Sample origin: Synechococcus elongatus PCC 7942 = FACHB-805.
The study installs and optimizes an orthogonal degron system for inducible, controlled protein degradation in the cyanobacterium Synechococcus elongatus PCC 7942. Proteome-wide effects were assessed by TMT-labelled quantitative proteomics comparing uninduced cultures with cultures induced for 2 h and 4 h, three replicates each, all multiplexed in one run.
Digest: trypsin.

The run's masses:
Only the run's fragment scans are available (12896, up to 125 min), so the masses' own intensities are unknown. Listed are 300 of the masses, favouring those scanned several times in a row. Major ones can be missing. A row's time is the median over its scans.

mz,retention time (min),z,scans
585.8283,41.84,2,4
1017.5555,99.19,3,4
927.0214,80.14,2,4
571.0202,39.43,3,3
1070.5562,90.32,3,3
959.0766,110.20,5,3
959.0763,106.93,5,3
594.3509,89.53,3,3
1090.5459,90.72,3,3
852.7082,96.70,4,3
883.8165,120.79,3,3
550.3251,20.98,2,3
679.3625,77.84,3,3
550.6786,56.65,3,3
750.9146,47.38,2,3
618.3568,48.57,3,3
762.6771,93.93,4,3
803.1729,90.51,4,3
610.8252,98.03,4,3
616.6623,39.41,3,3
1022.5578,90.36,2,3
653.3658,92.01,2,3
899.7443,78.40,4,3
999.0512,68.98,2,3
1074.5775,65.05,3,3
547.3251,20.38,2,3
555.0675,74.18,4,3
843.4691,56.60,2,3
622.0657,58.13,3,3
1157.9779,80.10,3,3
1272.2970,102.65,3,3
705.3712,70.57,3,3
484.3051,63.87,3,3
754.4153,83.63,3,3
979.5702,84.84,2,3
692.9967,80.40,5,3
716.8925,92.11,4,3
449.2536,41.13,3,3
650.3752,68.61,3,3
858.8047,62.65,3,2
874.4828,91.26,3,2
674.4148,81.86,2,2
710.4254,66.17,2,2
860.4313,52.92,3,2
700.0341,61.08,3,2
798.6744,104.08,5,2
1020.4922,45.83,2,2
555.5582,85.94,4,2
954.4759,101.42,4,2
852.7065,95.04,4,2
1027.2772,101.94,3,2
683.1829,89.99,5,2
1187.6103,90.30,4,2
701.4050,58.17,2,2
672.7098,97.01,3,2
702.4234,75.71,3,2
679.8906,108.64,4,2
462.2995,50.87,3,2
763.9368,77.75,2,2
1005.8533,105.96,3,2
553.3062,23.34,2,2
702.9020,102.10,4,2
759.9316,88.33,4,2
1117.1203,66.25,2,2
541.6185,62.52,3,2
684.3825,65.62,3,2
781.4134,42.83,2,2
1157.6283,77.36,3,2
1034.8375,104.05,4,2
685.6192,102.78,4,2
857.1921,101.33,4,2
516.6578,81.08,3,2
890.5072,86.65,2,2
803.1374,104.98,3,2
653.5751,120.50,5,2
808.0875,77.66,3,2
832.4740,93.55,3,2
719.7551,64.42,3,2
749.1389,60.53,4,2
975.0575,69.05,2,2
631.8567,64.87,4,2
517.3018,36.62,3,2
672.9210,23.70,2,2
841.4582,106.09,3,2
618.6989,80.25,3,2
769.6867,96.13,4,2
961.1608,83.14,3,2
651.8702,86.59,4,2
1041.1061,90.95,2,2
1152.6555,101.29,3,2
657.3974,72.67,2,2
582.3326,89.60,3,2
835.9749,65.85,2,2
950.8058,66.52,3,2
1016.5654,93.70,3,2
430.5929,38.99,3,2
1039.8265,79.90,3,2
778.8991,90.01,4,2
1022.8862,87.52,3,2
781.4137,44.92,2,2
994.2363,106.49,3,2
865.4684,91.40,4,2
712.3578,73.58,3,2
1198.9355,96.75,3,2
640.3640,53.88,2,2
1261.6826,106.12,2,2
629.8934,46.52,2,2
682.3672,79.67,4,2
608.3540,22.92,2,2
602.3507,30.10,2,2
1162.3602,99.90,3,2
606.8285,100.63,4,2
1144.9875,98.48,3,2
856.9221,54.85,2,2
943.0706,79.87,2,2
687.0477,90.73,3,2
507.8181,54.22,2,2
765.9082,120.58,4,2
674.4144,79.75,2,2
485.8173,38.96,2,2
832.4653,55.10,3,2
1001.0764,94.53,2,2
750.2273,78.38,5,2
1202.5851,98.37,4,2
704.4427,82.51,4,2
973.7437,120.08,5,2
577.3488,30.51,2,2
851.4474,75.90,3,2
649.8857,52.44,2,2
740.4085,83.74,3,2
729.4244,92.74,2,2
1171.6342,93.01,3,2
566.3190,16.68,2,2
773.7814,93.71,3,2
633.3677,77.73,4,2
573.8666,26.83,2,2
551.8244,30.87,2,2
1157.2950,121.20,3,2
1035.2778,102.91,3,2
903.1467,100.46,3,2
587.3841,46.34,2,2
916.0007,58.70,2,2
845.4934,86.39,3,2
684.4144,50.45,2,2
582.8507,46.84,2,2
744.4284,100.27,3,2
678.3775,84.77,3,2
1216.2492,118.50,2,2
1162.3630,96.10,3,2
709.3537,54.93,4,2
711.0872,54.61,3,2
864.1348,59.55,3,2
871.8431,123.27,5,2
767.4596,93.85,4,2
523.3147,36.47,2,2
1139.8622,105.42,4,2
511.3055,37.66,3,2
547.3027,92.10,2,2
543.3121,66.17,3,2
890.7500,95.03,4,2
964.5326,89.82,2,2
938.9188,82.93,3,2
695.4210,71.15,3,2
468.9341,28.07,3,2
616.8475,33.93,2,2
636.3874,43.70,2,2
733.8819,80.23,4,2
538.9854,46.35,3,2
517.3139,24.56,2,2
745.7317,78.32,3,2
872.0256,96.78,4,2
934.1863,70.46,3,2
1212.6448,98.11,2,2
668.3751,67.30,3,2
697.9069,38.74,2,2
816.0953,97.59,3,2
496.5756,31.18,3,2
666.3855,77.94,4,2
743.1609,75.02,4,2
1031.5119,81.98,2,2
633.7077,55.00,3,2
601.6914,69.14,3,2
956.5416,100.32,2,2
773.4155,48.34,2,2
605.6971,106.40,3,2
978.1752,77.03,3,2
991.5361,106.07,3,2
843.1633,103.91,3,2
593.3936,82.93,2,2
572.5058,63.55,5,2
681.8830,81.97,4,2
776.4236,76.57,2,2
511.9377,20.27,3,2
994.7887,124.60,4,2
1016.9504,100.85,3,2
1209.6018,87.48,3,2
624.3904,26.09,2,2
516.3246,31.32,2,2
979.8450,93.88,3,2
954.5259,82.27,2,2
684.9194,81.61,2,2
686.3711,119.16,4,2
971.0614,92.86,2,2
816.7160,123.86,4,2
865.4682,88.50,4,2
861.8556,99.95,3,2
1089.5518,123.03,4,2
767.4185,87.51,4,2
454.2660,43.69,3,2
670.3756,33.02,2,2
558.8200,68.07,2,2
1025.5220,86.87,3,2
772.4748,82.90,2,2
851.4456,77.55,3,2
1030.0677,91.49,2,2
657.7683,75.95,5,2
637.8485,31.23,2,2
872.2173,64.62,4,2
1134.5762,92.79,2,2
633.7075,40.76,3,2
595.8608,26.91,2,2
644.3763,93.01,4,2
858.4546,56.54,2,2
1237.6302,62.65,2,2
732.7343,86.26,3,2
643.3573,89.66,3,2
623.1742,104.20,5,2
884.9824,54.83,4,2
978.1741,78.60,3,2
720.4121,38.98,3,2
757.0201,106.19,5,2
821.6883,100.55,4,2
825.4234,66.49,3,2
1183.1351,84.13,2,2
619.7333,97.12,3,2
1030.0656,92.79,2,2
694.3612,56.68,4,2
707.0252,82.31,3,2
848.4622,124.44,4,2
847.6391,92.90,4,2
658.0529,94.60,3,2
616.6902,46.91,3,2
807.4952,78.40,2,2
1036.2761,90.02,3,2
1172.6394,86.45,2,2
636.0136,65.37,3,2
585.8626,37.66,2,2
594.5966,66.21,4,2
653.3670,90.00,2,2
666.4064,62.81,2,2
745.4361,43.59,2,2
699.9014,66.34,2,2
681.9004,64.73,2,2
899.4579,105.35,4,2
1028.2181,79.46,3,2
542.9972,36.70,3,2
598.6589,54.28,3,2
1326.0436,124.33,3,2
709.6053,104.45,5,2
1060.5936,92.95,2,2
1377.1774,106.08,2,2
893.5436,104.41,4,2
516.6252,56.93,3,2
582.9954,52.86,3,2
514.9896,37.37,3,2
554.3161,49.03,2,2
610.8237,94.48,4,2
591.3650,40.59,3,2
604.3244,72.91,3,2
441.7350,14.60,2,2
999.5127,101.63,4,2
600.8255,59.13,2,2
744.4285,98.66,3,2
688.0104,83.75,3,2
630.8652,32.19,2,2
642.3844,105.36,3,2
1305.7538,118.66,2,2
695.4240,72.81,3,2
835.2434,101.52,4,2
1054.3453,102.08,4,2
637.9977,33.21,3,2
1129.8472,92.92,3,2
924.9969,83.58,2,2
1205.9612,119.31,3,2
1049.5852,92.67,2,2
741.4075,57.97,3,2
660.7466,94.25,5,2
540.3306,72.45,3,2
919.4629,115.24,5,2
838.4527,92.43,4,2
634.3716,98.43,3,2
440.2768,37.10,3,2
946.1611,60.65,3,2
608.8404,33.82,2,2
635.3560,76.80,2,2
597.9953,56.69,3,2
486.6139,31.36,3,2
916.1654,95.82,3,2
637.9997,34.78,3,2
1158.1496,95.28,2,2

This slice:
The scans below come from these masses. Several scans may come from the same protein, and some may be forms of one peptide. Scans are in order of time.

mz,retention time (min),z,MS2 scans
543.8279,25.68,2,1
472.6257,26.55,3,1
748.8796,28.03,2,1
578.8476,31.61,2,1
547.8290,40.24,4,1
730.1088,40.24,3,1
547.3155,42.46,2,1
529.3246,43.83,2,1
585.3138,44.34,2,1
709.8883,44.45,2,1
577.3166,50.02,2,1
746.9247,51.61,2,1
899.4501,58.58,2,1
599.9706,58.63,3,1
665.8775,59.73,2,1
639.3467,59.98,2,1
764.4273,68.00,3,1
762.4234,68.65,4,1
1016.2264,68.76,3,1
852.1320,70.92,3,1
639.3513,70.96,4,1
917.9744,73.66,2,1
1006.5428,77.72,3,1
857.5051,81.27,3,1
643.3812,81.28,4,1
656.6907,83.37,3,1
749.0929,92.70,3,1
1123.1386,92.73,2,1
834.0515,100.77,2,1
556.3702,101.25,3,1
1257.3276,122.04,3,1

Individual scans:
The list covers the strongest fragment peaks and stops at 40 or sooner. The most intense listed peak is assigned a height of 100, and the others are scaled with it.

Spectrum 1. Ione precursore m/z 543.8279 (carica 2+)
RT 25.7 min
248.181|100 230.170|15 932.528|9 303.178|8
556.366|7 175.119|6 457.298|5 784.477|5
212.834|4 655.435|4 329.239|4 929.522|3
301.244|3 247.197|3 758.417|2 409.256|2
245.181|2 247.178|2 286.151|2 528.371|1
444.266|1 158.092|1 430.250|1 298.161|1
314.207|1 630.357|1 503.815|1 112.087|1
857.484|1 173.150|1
Plausible peptides:
#1 (tmt)-VQVVEQR (0.99)
Peak labels: y1 175.119, y2 303.178, y5 630.357, y6 758.417, b1 329.239, b2 457.298, b3 556.366, b4 655.435, b5 784.477, y1-NH3 158.092, y2-NH3 286.151, a1 301.244, a3 528.371, imm R-NH3 112.087, intact tag 230.170

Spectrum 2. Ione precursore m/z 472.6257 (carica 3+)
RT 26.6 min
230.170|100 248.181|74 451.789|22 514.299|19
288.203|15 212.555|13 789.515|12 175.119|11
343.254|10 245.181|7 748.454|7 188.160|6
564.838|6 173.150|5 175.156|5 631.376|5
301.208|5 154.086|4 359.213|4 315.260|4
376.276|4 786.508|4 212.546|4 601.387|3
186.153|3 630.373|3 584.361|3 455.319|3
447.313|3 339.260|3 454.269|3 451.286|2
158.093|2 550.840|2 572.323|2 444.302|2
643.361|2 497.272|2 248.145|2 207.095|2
Plausible peptides:
#1 (tmt)-TVK(tmt)DPELR (0.90)
Peak labels: y1 175.119, y2 288.203, y4 514.299, b4++ 451.789, b6++ 564.838, y1-NH3 158.093, y4-NH3 497.272, intact tag 230.170

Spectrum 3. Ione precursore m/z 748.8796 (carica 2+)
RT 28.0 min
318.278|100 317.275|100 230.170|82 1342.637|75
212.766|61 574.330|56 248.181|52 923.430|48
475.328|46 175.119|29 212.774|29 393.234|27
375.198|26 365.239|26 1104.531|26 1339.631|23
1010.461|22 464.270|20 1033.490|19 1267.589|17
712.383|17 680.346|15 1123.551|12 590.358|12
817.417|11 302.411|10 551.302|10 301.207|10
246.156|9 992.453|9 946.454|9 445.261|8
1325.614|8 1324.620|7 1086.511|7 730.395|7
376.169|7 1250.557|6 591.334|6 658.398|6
Plausible peptides:
#1 (tmt)-YASEQDSLQAR (0.99)
Peak labels: y1 175.119, y2 246.156, y5 574.330, y7 817.417, y8 946.454, y9 1033.490, y10 1104.531, b1 393.234, b2 464.270, b3 551.302, b4 680.346, b6 923.430, b7 1010.461, b8 1123.551, y10-H2O 1086.511, b7-H2O 992.453, a1 365.239, intact tag 230.170

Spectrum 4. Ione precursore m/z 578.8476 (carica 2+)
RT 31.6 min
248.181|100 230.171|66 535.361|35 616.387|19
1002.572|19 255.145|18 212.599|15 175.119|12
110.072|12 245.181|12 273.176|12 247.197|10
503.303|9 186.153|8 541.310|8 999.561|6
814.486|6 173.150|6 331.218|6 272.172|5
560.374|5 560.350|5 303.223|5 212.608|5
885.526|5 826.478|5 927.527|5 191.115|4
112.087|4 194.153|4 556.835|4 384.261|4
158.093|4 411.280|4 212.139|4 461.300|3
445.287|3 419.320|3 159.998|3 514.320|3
Plausible peptides:
#1 (tmt)-TATLPTAPR (0.99)
Peak labels: y1 175.119, y2 272.172, y5 541.310, y8 826.478, b1 331.218, b3 503.303, b4 616.387, b6 814.486, b7 885.526, y1-NH3 158.093, y2-NH3 255.145, a1 303.223, imm R-NH3 112.087, intact tag 230.171

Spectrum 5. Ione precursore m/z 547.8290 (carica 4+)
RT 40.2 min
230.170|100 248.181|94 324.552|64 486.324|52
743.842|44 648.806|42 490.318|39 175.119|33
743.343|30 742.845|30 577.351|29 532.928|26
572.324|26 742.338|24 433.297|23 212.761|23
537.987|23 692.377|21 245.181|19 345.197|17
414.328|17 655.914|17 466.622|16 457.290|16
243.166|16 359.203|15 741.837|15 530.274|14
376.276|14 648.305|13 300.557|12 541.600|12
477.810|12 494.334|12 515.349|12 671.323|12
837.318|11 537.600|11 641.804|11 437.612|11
Plausible peptides:
#1 (tmt)-LRK(tmt)DPLESVDSGGK(tmt) (0.99)
Peak labels: y1 376.276, y2 433.297, y3 490.318, y4 577.351, y5 692.377, b4++ 486.324, b4+++ 324.552, b7++ 655.914, b7+++ 437.612, b8+++ 466.622, b10+++ 537.987, b4-NH3++ 477.810, intact tag 230.170

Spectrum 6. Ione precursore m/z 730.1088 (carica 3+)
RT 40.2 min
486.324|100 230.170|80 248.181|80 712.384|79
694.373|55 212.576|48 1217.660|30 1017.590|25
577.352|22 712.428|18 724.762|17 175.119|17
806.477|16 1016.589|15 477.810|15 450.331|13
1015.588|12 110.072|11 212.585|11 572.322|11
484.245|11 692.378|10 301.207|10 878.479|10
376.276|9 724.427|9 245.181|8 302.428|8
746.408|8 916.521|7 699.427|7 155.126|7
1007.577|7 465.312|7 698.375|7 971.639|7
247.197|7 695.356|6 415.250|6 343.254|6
Same neutral mass as scan 5, in a different charge state and at about the same time. Recurring here: scan 5's b4++, y1, y4 and y5.
Plausible peptides:
#1 (tmt)-LRK(tmt)DPLESVDSGGK(tmt) (0.90)
Peak labels: y1 376.276, y4 577.352, y5 692.378, y7 878.479, y10 1217.660, b1 343.254, b4 971.639, b4++ 486.324, b8++ 699.427, b10++ 806.477, b4-NH3++ 477.810, p-NH3+++ 724.427, intact tag 230.170, p-NH3+++ 13C 724.762

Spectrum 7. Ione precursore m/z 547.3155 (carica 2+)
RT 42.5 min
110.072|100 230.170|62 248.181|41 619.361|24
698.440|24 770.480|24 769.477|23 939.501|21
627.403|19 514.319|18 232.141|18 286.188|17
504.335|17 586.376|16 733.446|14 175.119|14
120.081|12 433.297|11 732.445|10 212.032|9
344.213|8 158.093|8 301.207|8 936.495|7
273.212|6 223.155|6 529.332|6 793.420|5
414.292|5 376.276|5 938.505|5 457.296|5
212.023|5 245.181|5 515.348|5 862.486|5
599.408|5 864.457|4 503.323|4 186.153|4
Plausible peptides:
#1 (tmt)-ALTAFEGR (0.99)
Peak labels: y1 175.119, y2 232.141, y7 793.420, b1 301.207, b2 414.292, b4 586.376, b5 733.446, b6 862.486, y1-NH3 158.093, a1 273.212, imm F 120.081, intact tag 230.170
Further peaks fit a co-eluting peptide: (tmt)-NIGIAAHIDAGK(tmt), charge 3, m/z 546.66; its peaks: y1 376.276, y2 433.297, b2 457.296, y3 504.335, b3 514.319, y4 619.361, b4 627.403, b5 698.440, y5 732.445, b6 769.477

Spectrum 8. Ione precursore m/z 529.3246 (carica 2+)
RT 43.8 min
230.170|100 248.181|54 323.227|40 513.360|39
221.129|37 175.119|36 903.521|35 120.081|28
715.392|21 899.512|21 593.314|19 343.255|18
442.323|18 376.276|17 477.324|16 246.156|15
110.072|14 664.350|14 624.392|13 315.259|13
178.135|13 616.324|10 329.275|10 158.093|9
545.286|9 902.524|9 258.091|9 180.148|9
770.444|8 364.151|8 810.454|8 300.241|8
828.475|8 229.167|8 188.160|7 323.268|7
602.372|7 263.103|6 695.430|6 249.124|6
Plausible peptides:
#1 (tmt)-IVAPC(cam)LR (0.99)
Peak labels: y1 175.119, y4 545.286, y5 616.324, y6 715.392, b1 343.255, b2 442.323, b3 513.360, b5 770.444, y1-NH3 158.093, a1 315.259, intact tag 230.170

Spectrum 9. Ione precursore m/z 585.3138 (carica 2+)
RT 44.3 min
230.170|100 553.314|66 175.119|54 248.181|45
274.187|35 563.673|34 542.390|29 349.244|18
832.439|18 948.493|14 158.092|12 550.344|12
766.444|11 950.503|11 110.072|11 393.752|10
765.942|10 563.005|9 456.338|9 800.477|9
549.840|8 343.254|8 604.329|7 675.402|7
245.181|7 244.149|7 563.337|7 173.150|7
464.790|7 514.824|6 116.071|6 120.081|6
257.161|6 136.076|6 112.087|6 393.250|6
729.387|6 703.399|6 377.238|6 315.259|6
Plausible peptides:
#1 (tmt)-FGM(ox)SVEVR (0.90)
Peak labels: y1 175.119, y2 274.187, b1 377.238, y1-NH3 158.092, y2-NH3 257.161, y7-CH4SO 729.387, b4-CH4SO 604.329, b5-CH4SO 703.399, b6-CH4SO 832.439, a1 349.244, p-CH4SO++ 553.314, imm R-NH3 112.087, imm F 120.081, intact tag 230.170

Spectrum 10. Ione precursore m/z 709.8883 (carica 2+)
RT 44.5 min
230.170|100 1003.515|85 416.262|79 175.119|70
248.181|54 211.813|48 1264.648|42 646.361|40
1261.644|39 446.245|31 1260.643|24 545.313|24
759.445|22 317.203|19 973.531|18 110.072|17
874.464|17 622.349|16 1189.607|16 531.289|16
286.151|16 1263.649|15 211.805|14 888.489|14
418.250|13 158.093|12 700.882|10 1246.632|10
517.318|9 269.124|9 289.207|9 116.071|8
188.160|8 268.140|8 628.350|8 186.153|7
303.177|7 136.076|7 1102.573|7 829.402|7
Plausible peptides:
#1 (tmt)-SEVTLEDIQR (0.99)
Peak labels: y1 175.119, y2 303.177, y3 416.262, y4 531.289, y7 874.464, y8 973.531, y9 1102.573, b1 317.203, b2 446.245, b3 545.313, b4 646.361, b5 759.445, b6 888.489, b7 1003.515, y1-NH3 158.093, y2-NH3 286.151, b4-H2O 628.350, a1 289.207, a2 418.250, a3 517.318, p-H2O++ 700.882, intact tag 230.170

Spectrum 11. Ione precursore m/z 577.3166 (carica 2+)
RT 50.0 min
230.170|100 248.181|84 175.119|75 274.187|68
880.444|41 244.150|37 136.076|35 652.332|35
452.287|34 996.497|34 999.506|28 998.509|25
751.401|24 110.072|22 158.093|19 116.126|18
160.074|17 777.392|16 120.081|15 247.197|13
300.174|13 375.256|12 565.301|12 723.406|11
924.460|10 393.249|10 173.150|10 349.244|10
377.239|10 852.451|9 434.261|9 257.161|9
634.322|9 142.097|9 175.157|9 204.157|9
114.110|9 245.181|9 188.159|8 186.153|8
Compared with scan 9, this peptide measures about 15.99 Da lighter. Recurring here: scan 9's b1, y1 and y2.
Plausible peptides:
#1 (tmt)-FGMSVEVR (0.99)
Peak labels: y1 175.119, y2 274.187, y7 777.392, b1 377.239, b2 434.261, b3 565.301, b4 652.332, b5 751.401, b6 880.444, y1-NH3 158.093, y2-NH3 257.161, b4-H2O 634.322, a1 349.244, a5 723.406, a6 852.451, imm F 120.081, intact tag 230.170

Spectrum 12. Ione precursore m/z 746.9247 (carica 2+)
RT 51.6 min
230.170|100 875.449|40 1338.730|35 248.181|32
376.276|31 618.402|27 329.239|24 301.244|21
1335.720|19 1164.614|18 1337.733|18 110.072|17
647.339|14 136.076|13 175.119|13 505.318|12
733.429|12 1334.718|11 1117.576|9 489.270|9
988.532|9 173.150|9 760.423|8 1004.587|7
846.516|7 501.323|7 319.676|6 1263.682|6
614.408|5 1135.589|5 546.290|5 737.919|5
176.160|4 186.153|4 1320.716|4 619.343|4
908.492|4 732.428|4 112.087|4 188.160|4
Plausible peptides:
#1 (tmt)-VC(cam)GTIDIEK(tmt) (0.99)
Peak labels: y1 376.276, y2 505.318, y3 618.402, y4 733.429, y5 846.516, y7 1004.587, y8 1164.614, b1 329.239, b2 489.270, b3 546.290, b4 647.339, b5 760.423, b6 875.449, b7 988.532, b8 1117.576, a1 301.244, a4 619.343, a5 732.428, p-H2O++ 737.919, intact tag 230.170

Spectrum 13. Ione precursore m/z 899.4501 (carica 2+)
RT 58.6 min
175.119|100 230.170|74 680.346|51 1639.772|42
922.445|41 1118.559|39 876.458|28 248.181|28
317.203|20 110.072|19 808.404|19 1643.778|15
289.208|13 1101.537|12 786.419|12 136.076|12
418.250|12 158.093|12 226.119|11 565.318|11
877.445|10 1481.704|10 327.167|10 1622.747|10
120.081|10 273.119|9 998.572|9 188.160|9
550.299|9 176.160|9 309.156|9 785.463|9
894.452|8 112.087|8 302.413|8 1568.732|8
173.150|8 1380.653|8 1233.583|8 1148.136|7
Plausible peptides:
#1 (tmt)-STFDQNPQTFLDR (0.99)
Peak labels: y1 175.119, y4 550.299, y7 876.458, y9 1118.559, y10 1233.583, y11 1380.653, y12 1481.704, b1 317.203, b2 418.250, b3 565.318, b4 680.346, b5 808.404, b6 922.445, y1-NH3 158.093, y2-NH3 273.119, y9-NH3 1101.537, a1 289.208, a6 894.452, PQ internal 226.119, PQT-H2O internal 309.156, PQT internal 327.167, imm R-NH3 112.087, imm F 120.081, intact tag 230.170

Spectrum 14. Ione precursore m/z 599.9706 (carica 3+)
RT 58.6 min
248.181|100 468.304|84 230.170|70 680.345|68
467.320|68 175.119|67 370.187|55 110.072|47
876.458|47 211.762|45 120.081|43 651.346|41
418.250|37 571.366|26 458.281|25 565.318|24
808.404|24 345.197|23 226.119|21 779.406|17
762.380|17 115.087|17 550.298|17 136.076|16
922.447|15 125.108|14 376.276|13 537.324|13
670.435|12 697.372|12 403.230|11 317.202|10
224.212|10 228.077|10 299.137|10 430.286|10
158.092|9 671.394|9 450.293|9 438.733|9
The same neutral mass as scan 13, in a different charge state and at about the same time. Recurring here: that scan's b2, b3, b4, b5, b6, y1, y4 and y7.
Plausible peptides:
#1 (tmt)-STFDQNPQTFLDR (0.99)
Peak labels: y1 175.119, y3 403.230, y4 550.298, y5 651.346, y6 779.406, y7 876.458, y7++ 438.733, b1 317.202, b2 418.250, b3 565.318, b4 680.345, b5 808.404, b6 922.447, y1-NH3 158.092, y6-NH3 762.380, a3 537.324, imm F 120.081, intact tag 230.170

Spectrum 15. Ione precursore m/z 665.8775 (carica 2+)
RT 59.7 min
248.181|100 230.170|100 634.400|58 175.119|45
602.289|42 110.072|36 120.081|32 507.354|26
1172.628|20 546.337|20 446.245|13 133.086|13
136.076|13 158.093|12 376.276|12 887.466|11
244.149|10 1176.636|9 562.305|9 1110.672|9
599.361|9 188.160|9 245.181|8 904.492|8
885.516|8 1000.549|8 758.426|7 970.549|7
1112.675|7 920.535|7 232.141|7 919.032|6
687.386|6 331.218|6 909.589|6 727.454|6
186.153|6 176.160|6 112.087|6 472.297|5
Plausible peptides:
#1 (tmt)-TDQLAELVGR (0.99)
Peak labels: y1 175.119, y2 232.141, y8 885.516, b1 331.218, b2 446.245, b4 687.386, b5 758.426, b6 887.466, b7 1000.549, y1-NH3 158.093, imm R-NH3 112.087, intact tag 230.170

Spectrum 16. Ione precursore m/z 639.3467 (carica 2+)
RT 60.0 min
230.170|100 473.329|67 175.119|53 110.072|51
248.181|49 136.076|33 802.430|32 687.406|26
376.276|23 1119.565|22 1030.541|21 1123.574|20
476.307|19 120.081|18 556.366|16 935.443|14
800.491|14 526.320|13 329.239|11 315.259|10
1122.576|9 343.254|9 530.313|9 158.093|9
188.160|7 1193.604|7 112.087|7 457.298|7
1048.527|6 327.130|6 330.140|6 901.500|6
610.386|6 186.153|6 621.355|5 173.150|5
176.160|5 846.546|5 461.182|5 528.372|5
Plausible peptides:
#1 (tmt)-LGGVMIMGDR (0.99)
Peak labels: y1 175.119, y9 935.443, b1 343.254, b3 457.298, b4 556.366, b5 687.406, b6 800.491, y1-NH3 158.093, y3-NH3 330.140, y4-NH3 461.182, a1 315.259, a4 528.372, imm R-NH3 112.087, intact tag 230.170
Further peaks fit a co-eluting peptide: (tmt)-VFPGGDVEYLHPK(tmt), charge 3, m/z 639.36; its peaks: y1 376.276, y2 473.329, b2 476.307, y3 610.386, b6 802.430, b7 901.500, b8 1030.541, b9 1193.604

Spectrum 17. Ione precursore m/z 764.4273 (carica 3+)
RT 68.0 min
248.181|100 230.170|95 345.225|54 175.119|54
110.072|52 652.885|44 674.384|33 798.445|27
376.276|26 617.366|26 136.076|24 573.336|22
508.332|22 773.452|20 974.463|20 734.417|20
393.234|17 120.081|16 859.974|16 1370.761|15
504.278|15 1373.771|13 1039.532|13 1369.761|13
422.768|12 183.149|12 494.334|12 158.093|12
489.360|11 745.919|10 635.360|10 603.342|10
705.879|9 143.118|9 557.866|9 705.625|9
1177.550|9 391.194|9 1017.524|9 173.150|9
Plausible peptides:
#1 (tmt)-VK(tmt)ISEVC(cam)SELDIDGLR (0.90)
Peak labels: y1 175.119, y3 345.225, y5 573.336, y9 1017.524, y10 1177.550, b5++ 508.332, b6++ 557.866, b9++ 745.919, b11++ 859.974, y1-NH3 158.093, intact tag 230.170

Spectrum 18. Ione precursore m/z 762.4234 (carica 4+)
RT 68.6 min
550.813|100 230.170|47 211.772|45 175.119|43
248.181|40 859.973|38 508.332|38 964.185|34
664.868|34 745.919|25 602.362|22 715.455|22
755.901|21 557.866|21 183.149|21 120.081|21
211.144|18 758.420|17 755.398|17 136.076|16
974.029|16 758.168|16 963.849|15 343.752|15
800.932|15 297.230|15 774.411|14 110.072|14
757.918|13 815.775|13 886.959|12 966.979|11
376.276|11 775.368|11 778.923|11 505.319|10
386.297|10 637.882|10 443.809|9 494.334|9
Relative to scan 17, the neutral mass is about 755.40 Da heavier. Shared peaks include that scan's b5++, b6++, b9++, b11++ and y1.
Plausible peptides:
#1 (tmt)-VK(tmt)ISEVC(cam)SELDIDGLRGDIVTNR (0.99)
Peak labels: y1 175.119, y5 602.362, y7 774.411, y10++ 550.813, y12++ 664.868, y14++ 778.923, y16++ 886.959, y17++ 966.979, b2++ 343.752, b4++ 443.809, b5++ 508.332, b6++ 557.866, b7++ 637.882, b9++ 745.919, b11++ 859.973, b13++ 974.029, b16+++ 758.420, b18+++ 815.775, p-H2O++++ 757.918, p-NH3++++ 758.168, intact tag 230.170

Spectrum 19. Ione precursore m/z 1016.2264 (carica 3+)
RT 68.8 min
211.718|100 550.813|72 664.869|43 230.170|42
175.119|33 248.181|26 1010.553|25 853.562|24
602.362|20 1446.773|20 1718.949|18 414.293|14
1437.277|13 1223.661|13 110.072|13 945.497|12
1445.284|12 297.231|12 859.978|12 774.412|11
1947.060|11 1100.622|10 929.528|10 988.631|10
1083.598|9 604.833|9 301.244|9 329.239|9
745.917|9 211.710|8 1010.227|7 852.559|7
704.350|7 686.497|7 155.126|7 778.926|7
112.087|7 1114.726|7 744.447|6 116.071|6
The same neutral mass as scan 18, in a different charge state and at about the same time. Shared peaks include scan 18's b9++, b11++, y1, y5, y7, y10++, y12++ and y14++.
Plausible peptides:
#1 (tmt)-VK(tmt)ISEVC(cam)SELDIDGLRGDIVTNR (0.90)
Peak labels: y1 175.119, y5 602.362, y7 774.412, y10 1100.622, y10++ 550.813, y12++ 664.869, y14++ 778.926, b1 329.239, b2 686.497, b6 1114.726, b9++ 745.917, b11 1718.949, b11++ 859.978, b13 1947.060, y10-NH3 1083.598, a1 301.244, p-H2O+++ 1010.227, p-NH3+++ 1010.553, imm R-NH3 112.087, intact tag 230.170

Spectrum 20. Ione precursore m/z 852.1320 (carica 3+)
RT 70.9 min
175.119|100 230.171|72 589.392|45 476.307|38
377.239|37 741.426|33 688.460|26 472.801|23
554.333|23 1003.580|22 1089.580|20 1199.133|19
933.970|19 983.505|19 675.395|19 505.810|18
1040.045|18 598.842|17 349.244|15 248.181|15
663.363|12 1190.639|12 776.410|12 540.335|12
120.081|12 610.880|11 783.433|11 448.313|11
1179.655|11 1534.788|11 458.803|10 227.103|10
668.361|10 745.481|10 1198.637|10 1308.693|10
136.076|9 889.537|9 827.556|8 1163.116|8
Plausible peptides:
#1 (tmt)-FVLVGSGNPEEGELRPQLLDR (0.99)
Peak labels: y1 175.119, y6 741.426, y8++ 505.810, y10++ 598.842, y11++ 663.363, y13++ 776.410, y17++ 933.970, y18++ 983.505, y19++ 1040.045, y20++ 1089.580, b1 377.239, b2 476.307, b3 589.392, b4 688.460, b5 745.481, b7 889.537, b8 1003.580, b20++ 1190.639, y10-NH3 1179.655, y11-NH3 1308.693, y13-NH3 1534.788, a1 349.244, a2 448.313, PE internal 227.103, imm F 120.081, intact tag 230.171

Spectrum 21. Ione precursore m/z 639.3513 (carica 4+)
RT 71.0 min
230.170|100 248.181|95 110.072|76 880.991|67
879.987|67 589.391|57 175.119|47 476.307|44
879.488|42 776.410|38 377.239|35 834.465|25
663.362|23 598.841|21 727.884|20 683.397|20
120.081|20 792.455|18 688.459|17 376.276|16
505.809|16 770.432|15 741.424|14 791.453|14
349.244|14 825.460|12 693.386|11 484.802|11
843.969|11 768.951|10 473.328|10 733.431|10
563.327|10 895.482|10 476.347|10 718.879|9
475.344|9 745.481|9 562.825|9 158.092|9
Same neutral mass as scan 20, at another charge and at about the same time. Shared peaks include scan 20's b4, b5, y1, y6, y8++, y10++, y11++ and y13++.
Plausible peptides:
#1 (tmt)-FVLVGSGNPEEGELRPQLLDR (0.99)
Peak labels: y1 175.119, y6 741.424, y8++ 505.809, y10++ 598.841, y11++ 663.362, y12++ 727.884, y13++ 776.410, b1 377.239, b2 476.307, b3 589.391, b4 688.459, b5 745.481, y1-NH3 158.092, y12-H2O++ 718.879, a1 349.244, imm F 120.081, intact tag 230.170

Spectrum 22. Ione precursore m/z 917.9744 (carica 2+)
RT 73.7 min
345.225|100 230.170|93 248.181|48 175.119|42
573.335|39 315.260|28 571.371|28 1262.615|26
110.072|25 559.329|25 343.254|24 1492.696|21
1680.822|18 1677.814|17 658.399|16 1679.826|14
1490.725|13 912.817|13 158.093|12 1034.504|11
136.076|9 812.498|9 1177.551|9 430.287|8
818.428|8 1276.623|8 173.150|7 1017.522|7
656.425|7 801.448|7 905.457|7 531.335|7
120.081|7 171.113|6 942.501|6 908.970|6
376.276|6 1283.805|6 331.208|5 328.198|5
Relative to scan 17, this peptide measures about 456.33 Da lighter. Shared peaks include that scan's y1, y3, y5, y9 and y10.
Plausible peptides:
#1 (tmt)-ISEVC(cam)SELDIDGLR (0.99)
Peak labels: y1 175.119, y3 345.225, y5 573.335, y7 801.448, y9 1017.522, y10 1177.551, y11 1276.623, y13 1492.696, b1 343.254, b2 430.287, b3 559.329, b4 658.399, b5 818.428, b6 905.457, b7 1034.504, b9 1262.615, b11 1490.725, y1-NH3 158.093, y3-NH3 328.198, a1 315.260, a3 531.335, p-H2O++ 908.970, GL internal 171.113, intact tag 230.170

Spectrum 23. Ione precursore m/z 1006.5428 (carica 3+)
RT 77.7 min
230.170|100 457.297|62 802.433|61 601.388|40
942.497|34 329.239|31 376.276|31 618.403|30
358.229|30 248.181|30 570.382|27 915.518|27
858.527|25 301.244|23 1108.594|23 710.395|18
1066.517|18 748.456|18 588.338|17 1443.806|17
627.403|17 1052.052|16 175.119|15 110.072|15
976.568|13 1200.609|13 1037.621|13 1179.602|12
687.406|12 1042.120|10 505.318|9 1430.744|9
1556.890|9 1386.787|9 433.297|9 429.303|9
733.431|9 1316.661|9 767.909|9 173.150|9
Relative to scan 12, this peptide measures about 1524.77 Da heavier. The peaks in common include scan 12's b1, y1, y2, y3 and y4.
Plausible peptides:
#1 (tmt)-VQMVDLPLGATEDRVC(cam)GTIDIEK(tmt) (0.99)
Peak labels: y1 376.276, y2 505.318, y3 618.403, y4 733.431, y10++ 710.395, y11++ 767.909, y17++ 1052.052, y18++ 1108.594, b1 329.239, b2 457.297, b3 588.338, b4 687.406, b5 802.433, b6 915.518, b20++ 1200.609, a1 301.244, a2 429.303, intact tag 230.170
Further peaks fit a co-eluting peptide: (tmt)-QVIGPVVDVEFPAGK(tmt), charge 2, m/z 1007.10; its peaks: y2 433.297, b3 570.382, y4 601.388, b4 627.403, y5 748.456, y7 976.568, b8 1037.621, y11 1386.787, y12 1443.806, y13 1556.890

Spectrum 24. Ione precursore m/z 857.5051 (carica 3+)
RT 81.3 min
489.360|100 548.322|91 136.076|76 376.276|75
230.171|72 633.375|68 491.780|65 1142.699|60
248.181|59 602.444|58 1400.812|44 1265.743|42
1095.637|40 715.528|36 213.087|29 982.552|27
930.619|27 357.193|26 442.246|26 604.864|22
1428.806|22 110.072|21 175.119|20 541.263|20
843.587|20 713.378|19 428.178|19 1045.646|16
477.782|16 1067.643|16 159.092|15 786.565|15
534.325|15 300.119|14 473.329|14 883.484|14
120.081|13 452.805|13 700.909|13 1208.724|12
Plausible peptides:
#1 (tmt)-DRPDAVVLIGYPDSGALILK(tmt) (0.99)
Peak labels: y1 376.276, y2 489.360, y3 602.444, y4 715.528, y5 786.565, y6 843.587, y7 930.619, y8 1045.646, y9 1142.699, b4 713.378, b4++ 357.193, b6 883.484, b6++ 442.246, b7 982.552, b7++ 491.780, b8 1095.637, b8++ 548.322, b9 1208.724, b9++ 604.864, b10 1265.743, b10++ 633.375, b11 1428.806, a8 1067.643, a11 1400.812, PD internal 213.087, PDS internal 300.119, PDSGA internal 428.178, PDSGAL internal 541.263, imm Y 136.076, intact tag 230.171

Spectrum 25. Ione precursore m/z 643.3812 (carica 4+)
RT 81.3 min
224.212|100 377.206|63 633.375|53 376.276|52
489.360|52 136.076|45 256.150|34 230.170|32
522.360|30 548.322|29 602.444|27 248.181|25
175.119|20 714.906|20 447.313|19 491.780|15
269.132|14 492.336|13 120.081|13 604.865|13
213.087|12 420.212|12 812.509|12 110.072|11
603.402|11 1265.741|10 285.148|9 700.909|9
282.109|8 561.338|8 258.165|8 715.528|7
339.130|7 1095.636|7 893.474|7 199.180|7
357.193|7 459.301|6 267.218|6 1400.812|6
The same neutral mass as scan 24, in a different charge state and at about the same time. Shared peaks include that scan's b8++, b9++, b10, b10++, y1, y2, y3 and y4.
Plausible peptides:
#1 (tmt)-DRPDAVVLIGYPDSGALILK(tmt) (0.99)
Peak labels: y1 376.276, y2 489.360, y3 602.444, y4 715.528, b4++ 357.193, b7++ 491.780, b8 1095.636, b8++ 548.322, b9++ 604.865, b10 1265.741, b10++ 633.375, b11++ 714.906, PD internal 213.087, imm Y 136.076, intact tag 230.170

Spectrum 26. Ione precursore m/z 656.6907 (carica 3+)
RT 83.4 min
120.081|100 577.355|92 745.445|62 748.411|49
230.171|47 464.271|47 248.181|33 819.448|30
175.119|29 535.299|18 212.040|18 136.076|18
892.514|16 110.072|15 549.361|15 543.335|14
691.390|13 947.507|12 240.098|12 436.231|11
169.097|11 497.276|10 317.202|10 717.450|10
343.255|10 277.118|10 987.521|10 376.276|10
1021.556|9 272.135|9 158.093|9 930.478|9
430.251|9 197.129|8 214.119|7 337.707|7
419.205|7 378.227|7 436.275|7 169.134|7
Plausible peptides:
#1 (tmt)-SFIPAFEQAGGVVFNR (0.99)
Peak labels: y1 175.119, y3 436.231, y4 535.299, y6 691.390, y7 748.411, y8 819.448, y9 947.507, b1 317.202, b2 464.271, b3 577.355, b5 745.445, b6 892.514, b7 1021.556, y1-NH3 158.093, y2-NH3 272.135, y3-NH3 419.205, y9-NH3 930.478, a2 436.275, a3 549.361, a5 717.450, PA internal 169.097, GGV internal 214.119, FE internal 277.118, imm F 120.081, intact tag 230.171

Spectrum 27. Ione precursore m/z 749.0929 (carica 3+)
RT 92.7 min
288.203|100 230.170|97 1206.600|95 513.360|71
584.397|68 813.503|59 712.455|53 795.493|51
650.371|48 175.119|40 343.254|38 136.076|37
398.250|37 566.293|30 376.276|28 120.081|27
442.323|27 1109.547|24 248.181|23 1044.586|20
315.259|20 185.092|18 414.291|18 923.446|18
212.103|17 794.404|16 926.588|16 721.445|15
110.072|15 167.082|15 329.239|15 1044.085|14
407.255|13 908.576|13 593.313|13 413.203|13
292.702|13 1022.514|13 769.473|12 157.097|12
Plausible peptides:
#1 (tmt)-IVAAQTLLPSVELDYDLR (0.99)
Peak labels: y1 175.119, y2 288.203, y4 566.293, y6 794.404, y7 923.446, y8 1022.514, y9 1109.547, y10 1206.600, b1 343.254, b2 442.323, b3 513.360, b4 584.397, b5 712.455, b6 813.503, b7 926.588, b6-H2O 795.493, b7-H2O 908.576, a1 315.259, PS-CO internal 157.097, PS-H2O internal 167.082, PS internal 185.092, PSVE internal 413.203, imm Y 136.076, intact tag 230.170

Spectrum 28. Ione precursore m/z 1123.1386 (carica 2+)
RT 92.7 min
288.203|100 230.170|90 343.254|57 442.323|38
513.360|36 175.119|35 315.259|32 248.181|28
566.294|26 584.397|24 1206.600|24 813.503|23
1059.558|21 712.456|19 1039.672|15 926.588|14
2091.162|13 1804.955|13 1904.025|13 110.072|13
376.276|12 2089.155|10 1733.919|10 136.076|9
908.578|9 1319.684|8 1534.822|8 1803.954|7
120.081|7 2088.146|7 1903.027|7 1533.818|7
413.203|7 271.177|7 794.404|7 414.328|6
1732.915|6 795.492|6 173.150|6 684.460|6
The same neutral mass as scan 27, at another charge and at about the same time. Shared peaks include scan 27's b5, b6, b7, y1, y2, y4, y6 and y10.
Plausible peptides:
#1 (tmt)-IVAAQTLLPSVELDYDLR (0.99)
Peak labels: y1 175.119, y2 288.203, y4 566.294, y6 794.404, y10 1206.600, y11 1319.684, y13 1533.818, y15 1732.915, y16 1803.954, y17 1903.027, b1 343.254, b2 442.323, b3 513.360, b4 584.397, b5 712.456, b6 813.503, b7 926.588, b8 1039.672, y2-NH3 271.177, b6-H2O 795.492, b7-H2O 908.578, a1 315.259, a2 414.328, a5 684.460, PSVE internal 413.203, imm Y 136.076, intact tag 230.170, y13 13C 1534.822, y15 13C 1733.919, y16 13C 1804.955, y17 13C 1904.025

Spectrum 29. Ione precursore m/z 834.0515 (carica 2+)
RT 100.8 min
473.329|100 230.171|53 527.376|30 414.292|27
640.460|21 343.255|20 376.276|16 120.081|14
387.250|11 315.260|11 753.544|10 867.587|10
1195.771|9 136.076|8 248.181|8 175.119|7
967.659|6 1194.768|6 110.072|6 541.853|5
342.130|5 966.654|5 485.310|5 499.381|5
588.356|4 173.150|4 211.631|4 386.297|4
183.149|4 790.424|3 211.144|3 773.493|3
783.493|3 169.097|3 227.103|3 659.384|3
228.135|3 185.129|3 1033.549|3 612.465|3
Plausible peptides:
#1 (tmt)-LALLLNVIDPK(tmt) (0.99)
Peak labels: y1 376.276, y2 473.329, y3 588.356, b1 343.255, b2 414.292, b3 527.376, b4 640.460, b5 753.544, b6 867.587, b7 966.654, b9 1194.768, a1 315.260, a2 386.297, a3 499.381, a4 612.465, AL internal 185.129, LN internal 228.135, intact tag 230.171, b7 13C 967.659

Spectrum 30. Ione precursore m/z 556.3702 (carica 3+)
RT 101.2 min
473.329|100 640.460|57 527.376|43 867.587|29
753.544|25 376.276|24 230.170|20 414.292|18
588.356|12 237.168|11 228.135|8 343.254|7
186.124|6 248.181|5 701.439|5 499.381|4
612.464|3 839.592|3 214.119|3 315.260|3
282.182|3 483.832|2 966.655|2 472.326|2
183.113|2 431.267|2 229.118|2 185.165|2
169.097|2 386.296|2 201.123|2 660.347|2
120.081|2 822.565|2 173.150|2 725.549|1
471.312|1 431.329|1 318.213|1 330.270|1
The same neutral mass as scan 29, in a different charge state and at about the same time. The peaks in common include scan 29's b3, b4, b5, b6, b7, y1, y2 and y3.
Plausible peptides:
#1 (tmt)-LALLLNVIDPK(tmt) (0.99)
Peak labels: y1 376.276, y2 473.329, y2++ 237.168, y3 588.356, y4 701.439, b1 343.254, b2 414.292, b3 527.376, b4 640.460, b5 753.544, b6 867.587, b7 966.655, a1 315.260, a2 386.296, a3 499.381, a4 612.464, a5 725.549, a6 839.592, NV-CO internal 186.124, ID-CO internal 201.123, NV internal 214.119, LN internal 228.135, ID internal 229.118, intact tag 230.170

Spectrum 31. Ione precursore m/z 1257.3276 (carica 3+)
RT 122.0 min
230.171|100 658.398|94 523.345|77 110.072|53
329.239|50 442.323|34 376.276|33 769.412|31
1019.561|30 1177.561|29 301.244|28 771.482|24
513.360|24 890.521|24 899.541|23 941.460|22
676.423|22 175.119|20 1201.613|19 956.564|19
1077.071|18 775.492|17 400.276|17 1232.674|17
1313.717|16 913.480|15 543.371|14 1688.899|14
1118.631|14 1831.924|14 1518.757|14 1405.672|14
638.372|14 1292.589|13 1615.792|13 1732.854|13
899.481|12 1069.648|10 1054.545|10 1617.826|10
Plausible peptides:
#1 (tmt)-GILYVDEVNLLDDHLVDVLLDSAASGWNTVER (0.99)
Peak labels: y1 175.119, y11 1177.561, y12 1292.589, y13 1405.672, y14 1518.757, y15 1617.826, y16 1732.854, y17 1831.924, b2 400.276, b3 513.360, b4 676.423, b5 775.492, b6 890.521, b7 1019.561, b8 1118.631, b9 1232.674, b13 1688.899, b14++ 913.480, b17++ 1077.071, imm H 110.072, intact tag 230.171

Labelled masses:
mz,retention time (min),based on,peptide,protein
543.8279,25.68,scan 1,(tmt)-VQVVEQR,Mg-protoporphyrin IX chelatase (Q31QQ4)
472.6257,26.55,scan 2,(tmt)-TVK(tmt)DPELR,Mg-protoporphyrin IX chelatase (Q31QQ4)
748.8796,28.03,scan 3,(tmt)-YASEQDSLQAR,Mg-protoporphyrin IX chelatase (Q31QQ4)
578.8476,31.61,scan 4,(tmt)-TATLPTAPR,Mg-protoporphyrin IX chelatase (Q31QQ4)
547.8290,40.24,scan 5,(tmt)-LRK(tmt)DPLESVDSGGK(tmt),Mg-protoporphyrin IX chelatase (Q31QQ4)
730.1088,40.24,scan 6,(tmt)-LRK(tmt)DPLESVDSGGK(tmt),Mg-protoporphyrin IX chelatase (Q31QQ4)
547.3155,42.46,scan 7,(tmt)-ALTAFEGR,Mg-protoporphyrin IX chelatase (Q31QQ4)
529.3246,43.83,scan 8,(tmt)-IVAPC(cam)LR,Mg-protoporphyrin IX chelatase (Q31QQ4)
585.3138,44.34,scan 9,(tmt)-FGM(ox)SVEVR,Mg-protoporphyrin IX chelatase (Q31QQ4)
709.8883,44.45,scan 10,(tmt)-SEVTLEDIQR,Mg-protoporphyrin IX chelatase (Q31QQ4)
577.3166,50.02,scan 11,(tmt)-FGMSVEVR,Mg-protoporphyrin IX chelatase (Q31QQ4)
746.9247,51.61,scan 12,(tmt)-VC(cam)GTIDIEK(tmt),Mg-protoporphyrin IX chelatase (Q31QQ4)
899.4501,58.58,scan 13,(tmt)-STFDQNPQTFLDR,Mg-protoporphyrin IX chelatase (Q31QQ4)
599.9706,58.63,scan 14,(tmt)-STFDQNPQTFLDR,Mg-protoporphyrin IX chelatase (Q31QQ4)
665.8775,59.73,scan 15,(tmt)-TDQLAELVGR,Periplasmic binding protein of ABC transporter for natural amino acids (Q31M28)
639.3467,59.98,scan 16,(tmt)-LGGVMIMGDR,Mg-protoporphyrin IX chelatase (Q31QQ4)
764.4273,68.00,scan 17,(tmt)-VK(tmt)ISEVC(cam)SELDIDGLR,Mg-protoporphyrin IX chelatase (Q31QQ4)
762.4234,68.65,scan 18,(tmt)-VK(tmt)ISEVC(cam)SELDIDGLRGDIVTNR,Mg-protoporphyrin IX chelatase (Q31QQ4)
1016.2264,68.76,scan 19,(tmt)-VK(tmt)ISEVC(cam)SELDIDGLRGDIVTNR,Mg-protoporphyrin IX chelatase (Q31QQ4)
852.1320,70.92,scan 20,(tmt)-FVLVGSGNPEEGELRPQLLDR,Mg-protoporphyrin IX chelatase (Q31QQ4)
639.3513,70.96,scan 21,(tmt)-FVLVGSGNPEEGELRPQLLDR,Mg-protoporphyrin IX chelatase (Q31QQ4)
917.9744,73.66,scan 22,(tmt)-ISEVC(cam)SELDIDGLR,Mg-protoporphyrin IX chelatase (Q31QQ4)
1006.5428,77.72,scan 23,(tmt)-VQMVDLPLGATEDRVC(cam)GTIDIEK(tmt),Mg-protoporphyrin IX chelatase (Q31QQ4)
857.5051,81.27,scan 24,(tmt)-DRPDAVVLIGYPDSGALILK(tmt),Periplasmic binding protein of ABC transporter for natural amino acids (Q31M28)
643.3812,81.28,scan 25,(tmt)-DRPDAVVLIGYPDSGALILK(tmt),Periplasmic binding protein of ABC transporter for natural amino acids (Q31M28)
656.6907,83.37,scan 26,(tmt)-SFIPAFEQAGGVVFNR,Periplasmic binding protein of ABC transporter for natural amino acids (Q31M28)
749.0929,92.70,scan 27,(tmt)-IVAAQTLLPSVELDYDLR,Mg-protoporphyrin IX chelatase (Q31QQ4)
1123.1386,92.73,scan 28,(tmt)-IVAAQTLLPSVELDYDLR,Mg-protoporphyrin IX chelatase (Q31QQ4)
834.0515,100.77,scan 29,(tmt)-LALLLNVIDPK(tmt),Mg-protoporphyrin IX chelatase (Q31QQ4)
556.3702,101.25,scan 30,(tmt)-LALLLNVIDPK(tmt),Mg-protoporphyrin IX chelatase (Q31QQ4)
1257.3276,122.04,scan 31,(tmt)-GILYVDEVNLLDDHLVDVLLDSAASGWNTVER,Mg-protoporphyrin IX chelatase (Q31QQ4)

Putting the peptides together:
- Scans 1, 2, 3, 4, 5, 6, 7, 8, 9, 10, 11, 12, 13, 14, 16, 17, 18, 19, 20, 21, 22, 23, 27, 28, 29, 30 and 31: 20 peptides of Mg-protoporphyrin IX chelatase (Synpcc7942_0583, Q31QQ4). These scans cover residues 2-10, 27-47, 104-126, 146-177, 188-296, 300-324 and 327-340 of its 364 residues.
- Scans 15, 24, 25 and 26: 3 peptides of Periplasmic binding protein of ABC transporter for natural amino acids (Synpcc7942_1861, Q31M28). These scans cover residues 194-209, 232-251 and 273-282 of its 421 residues.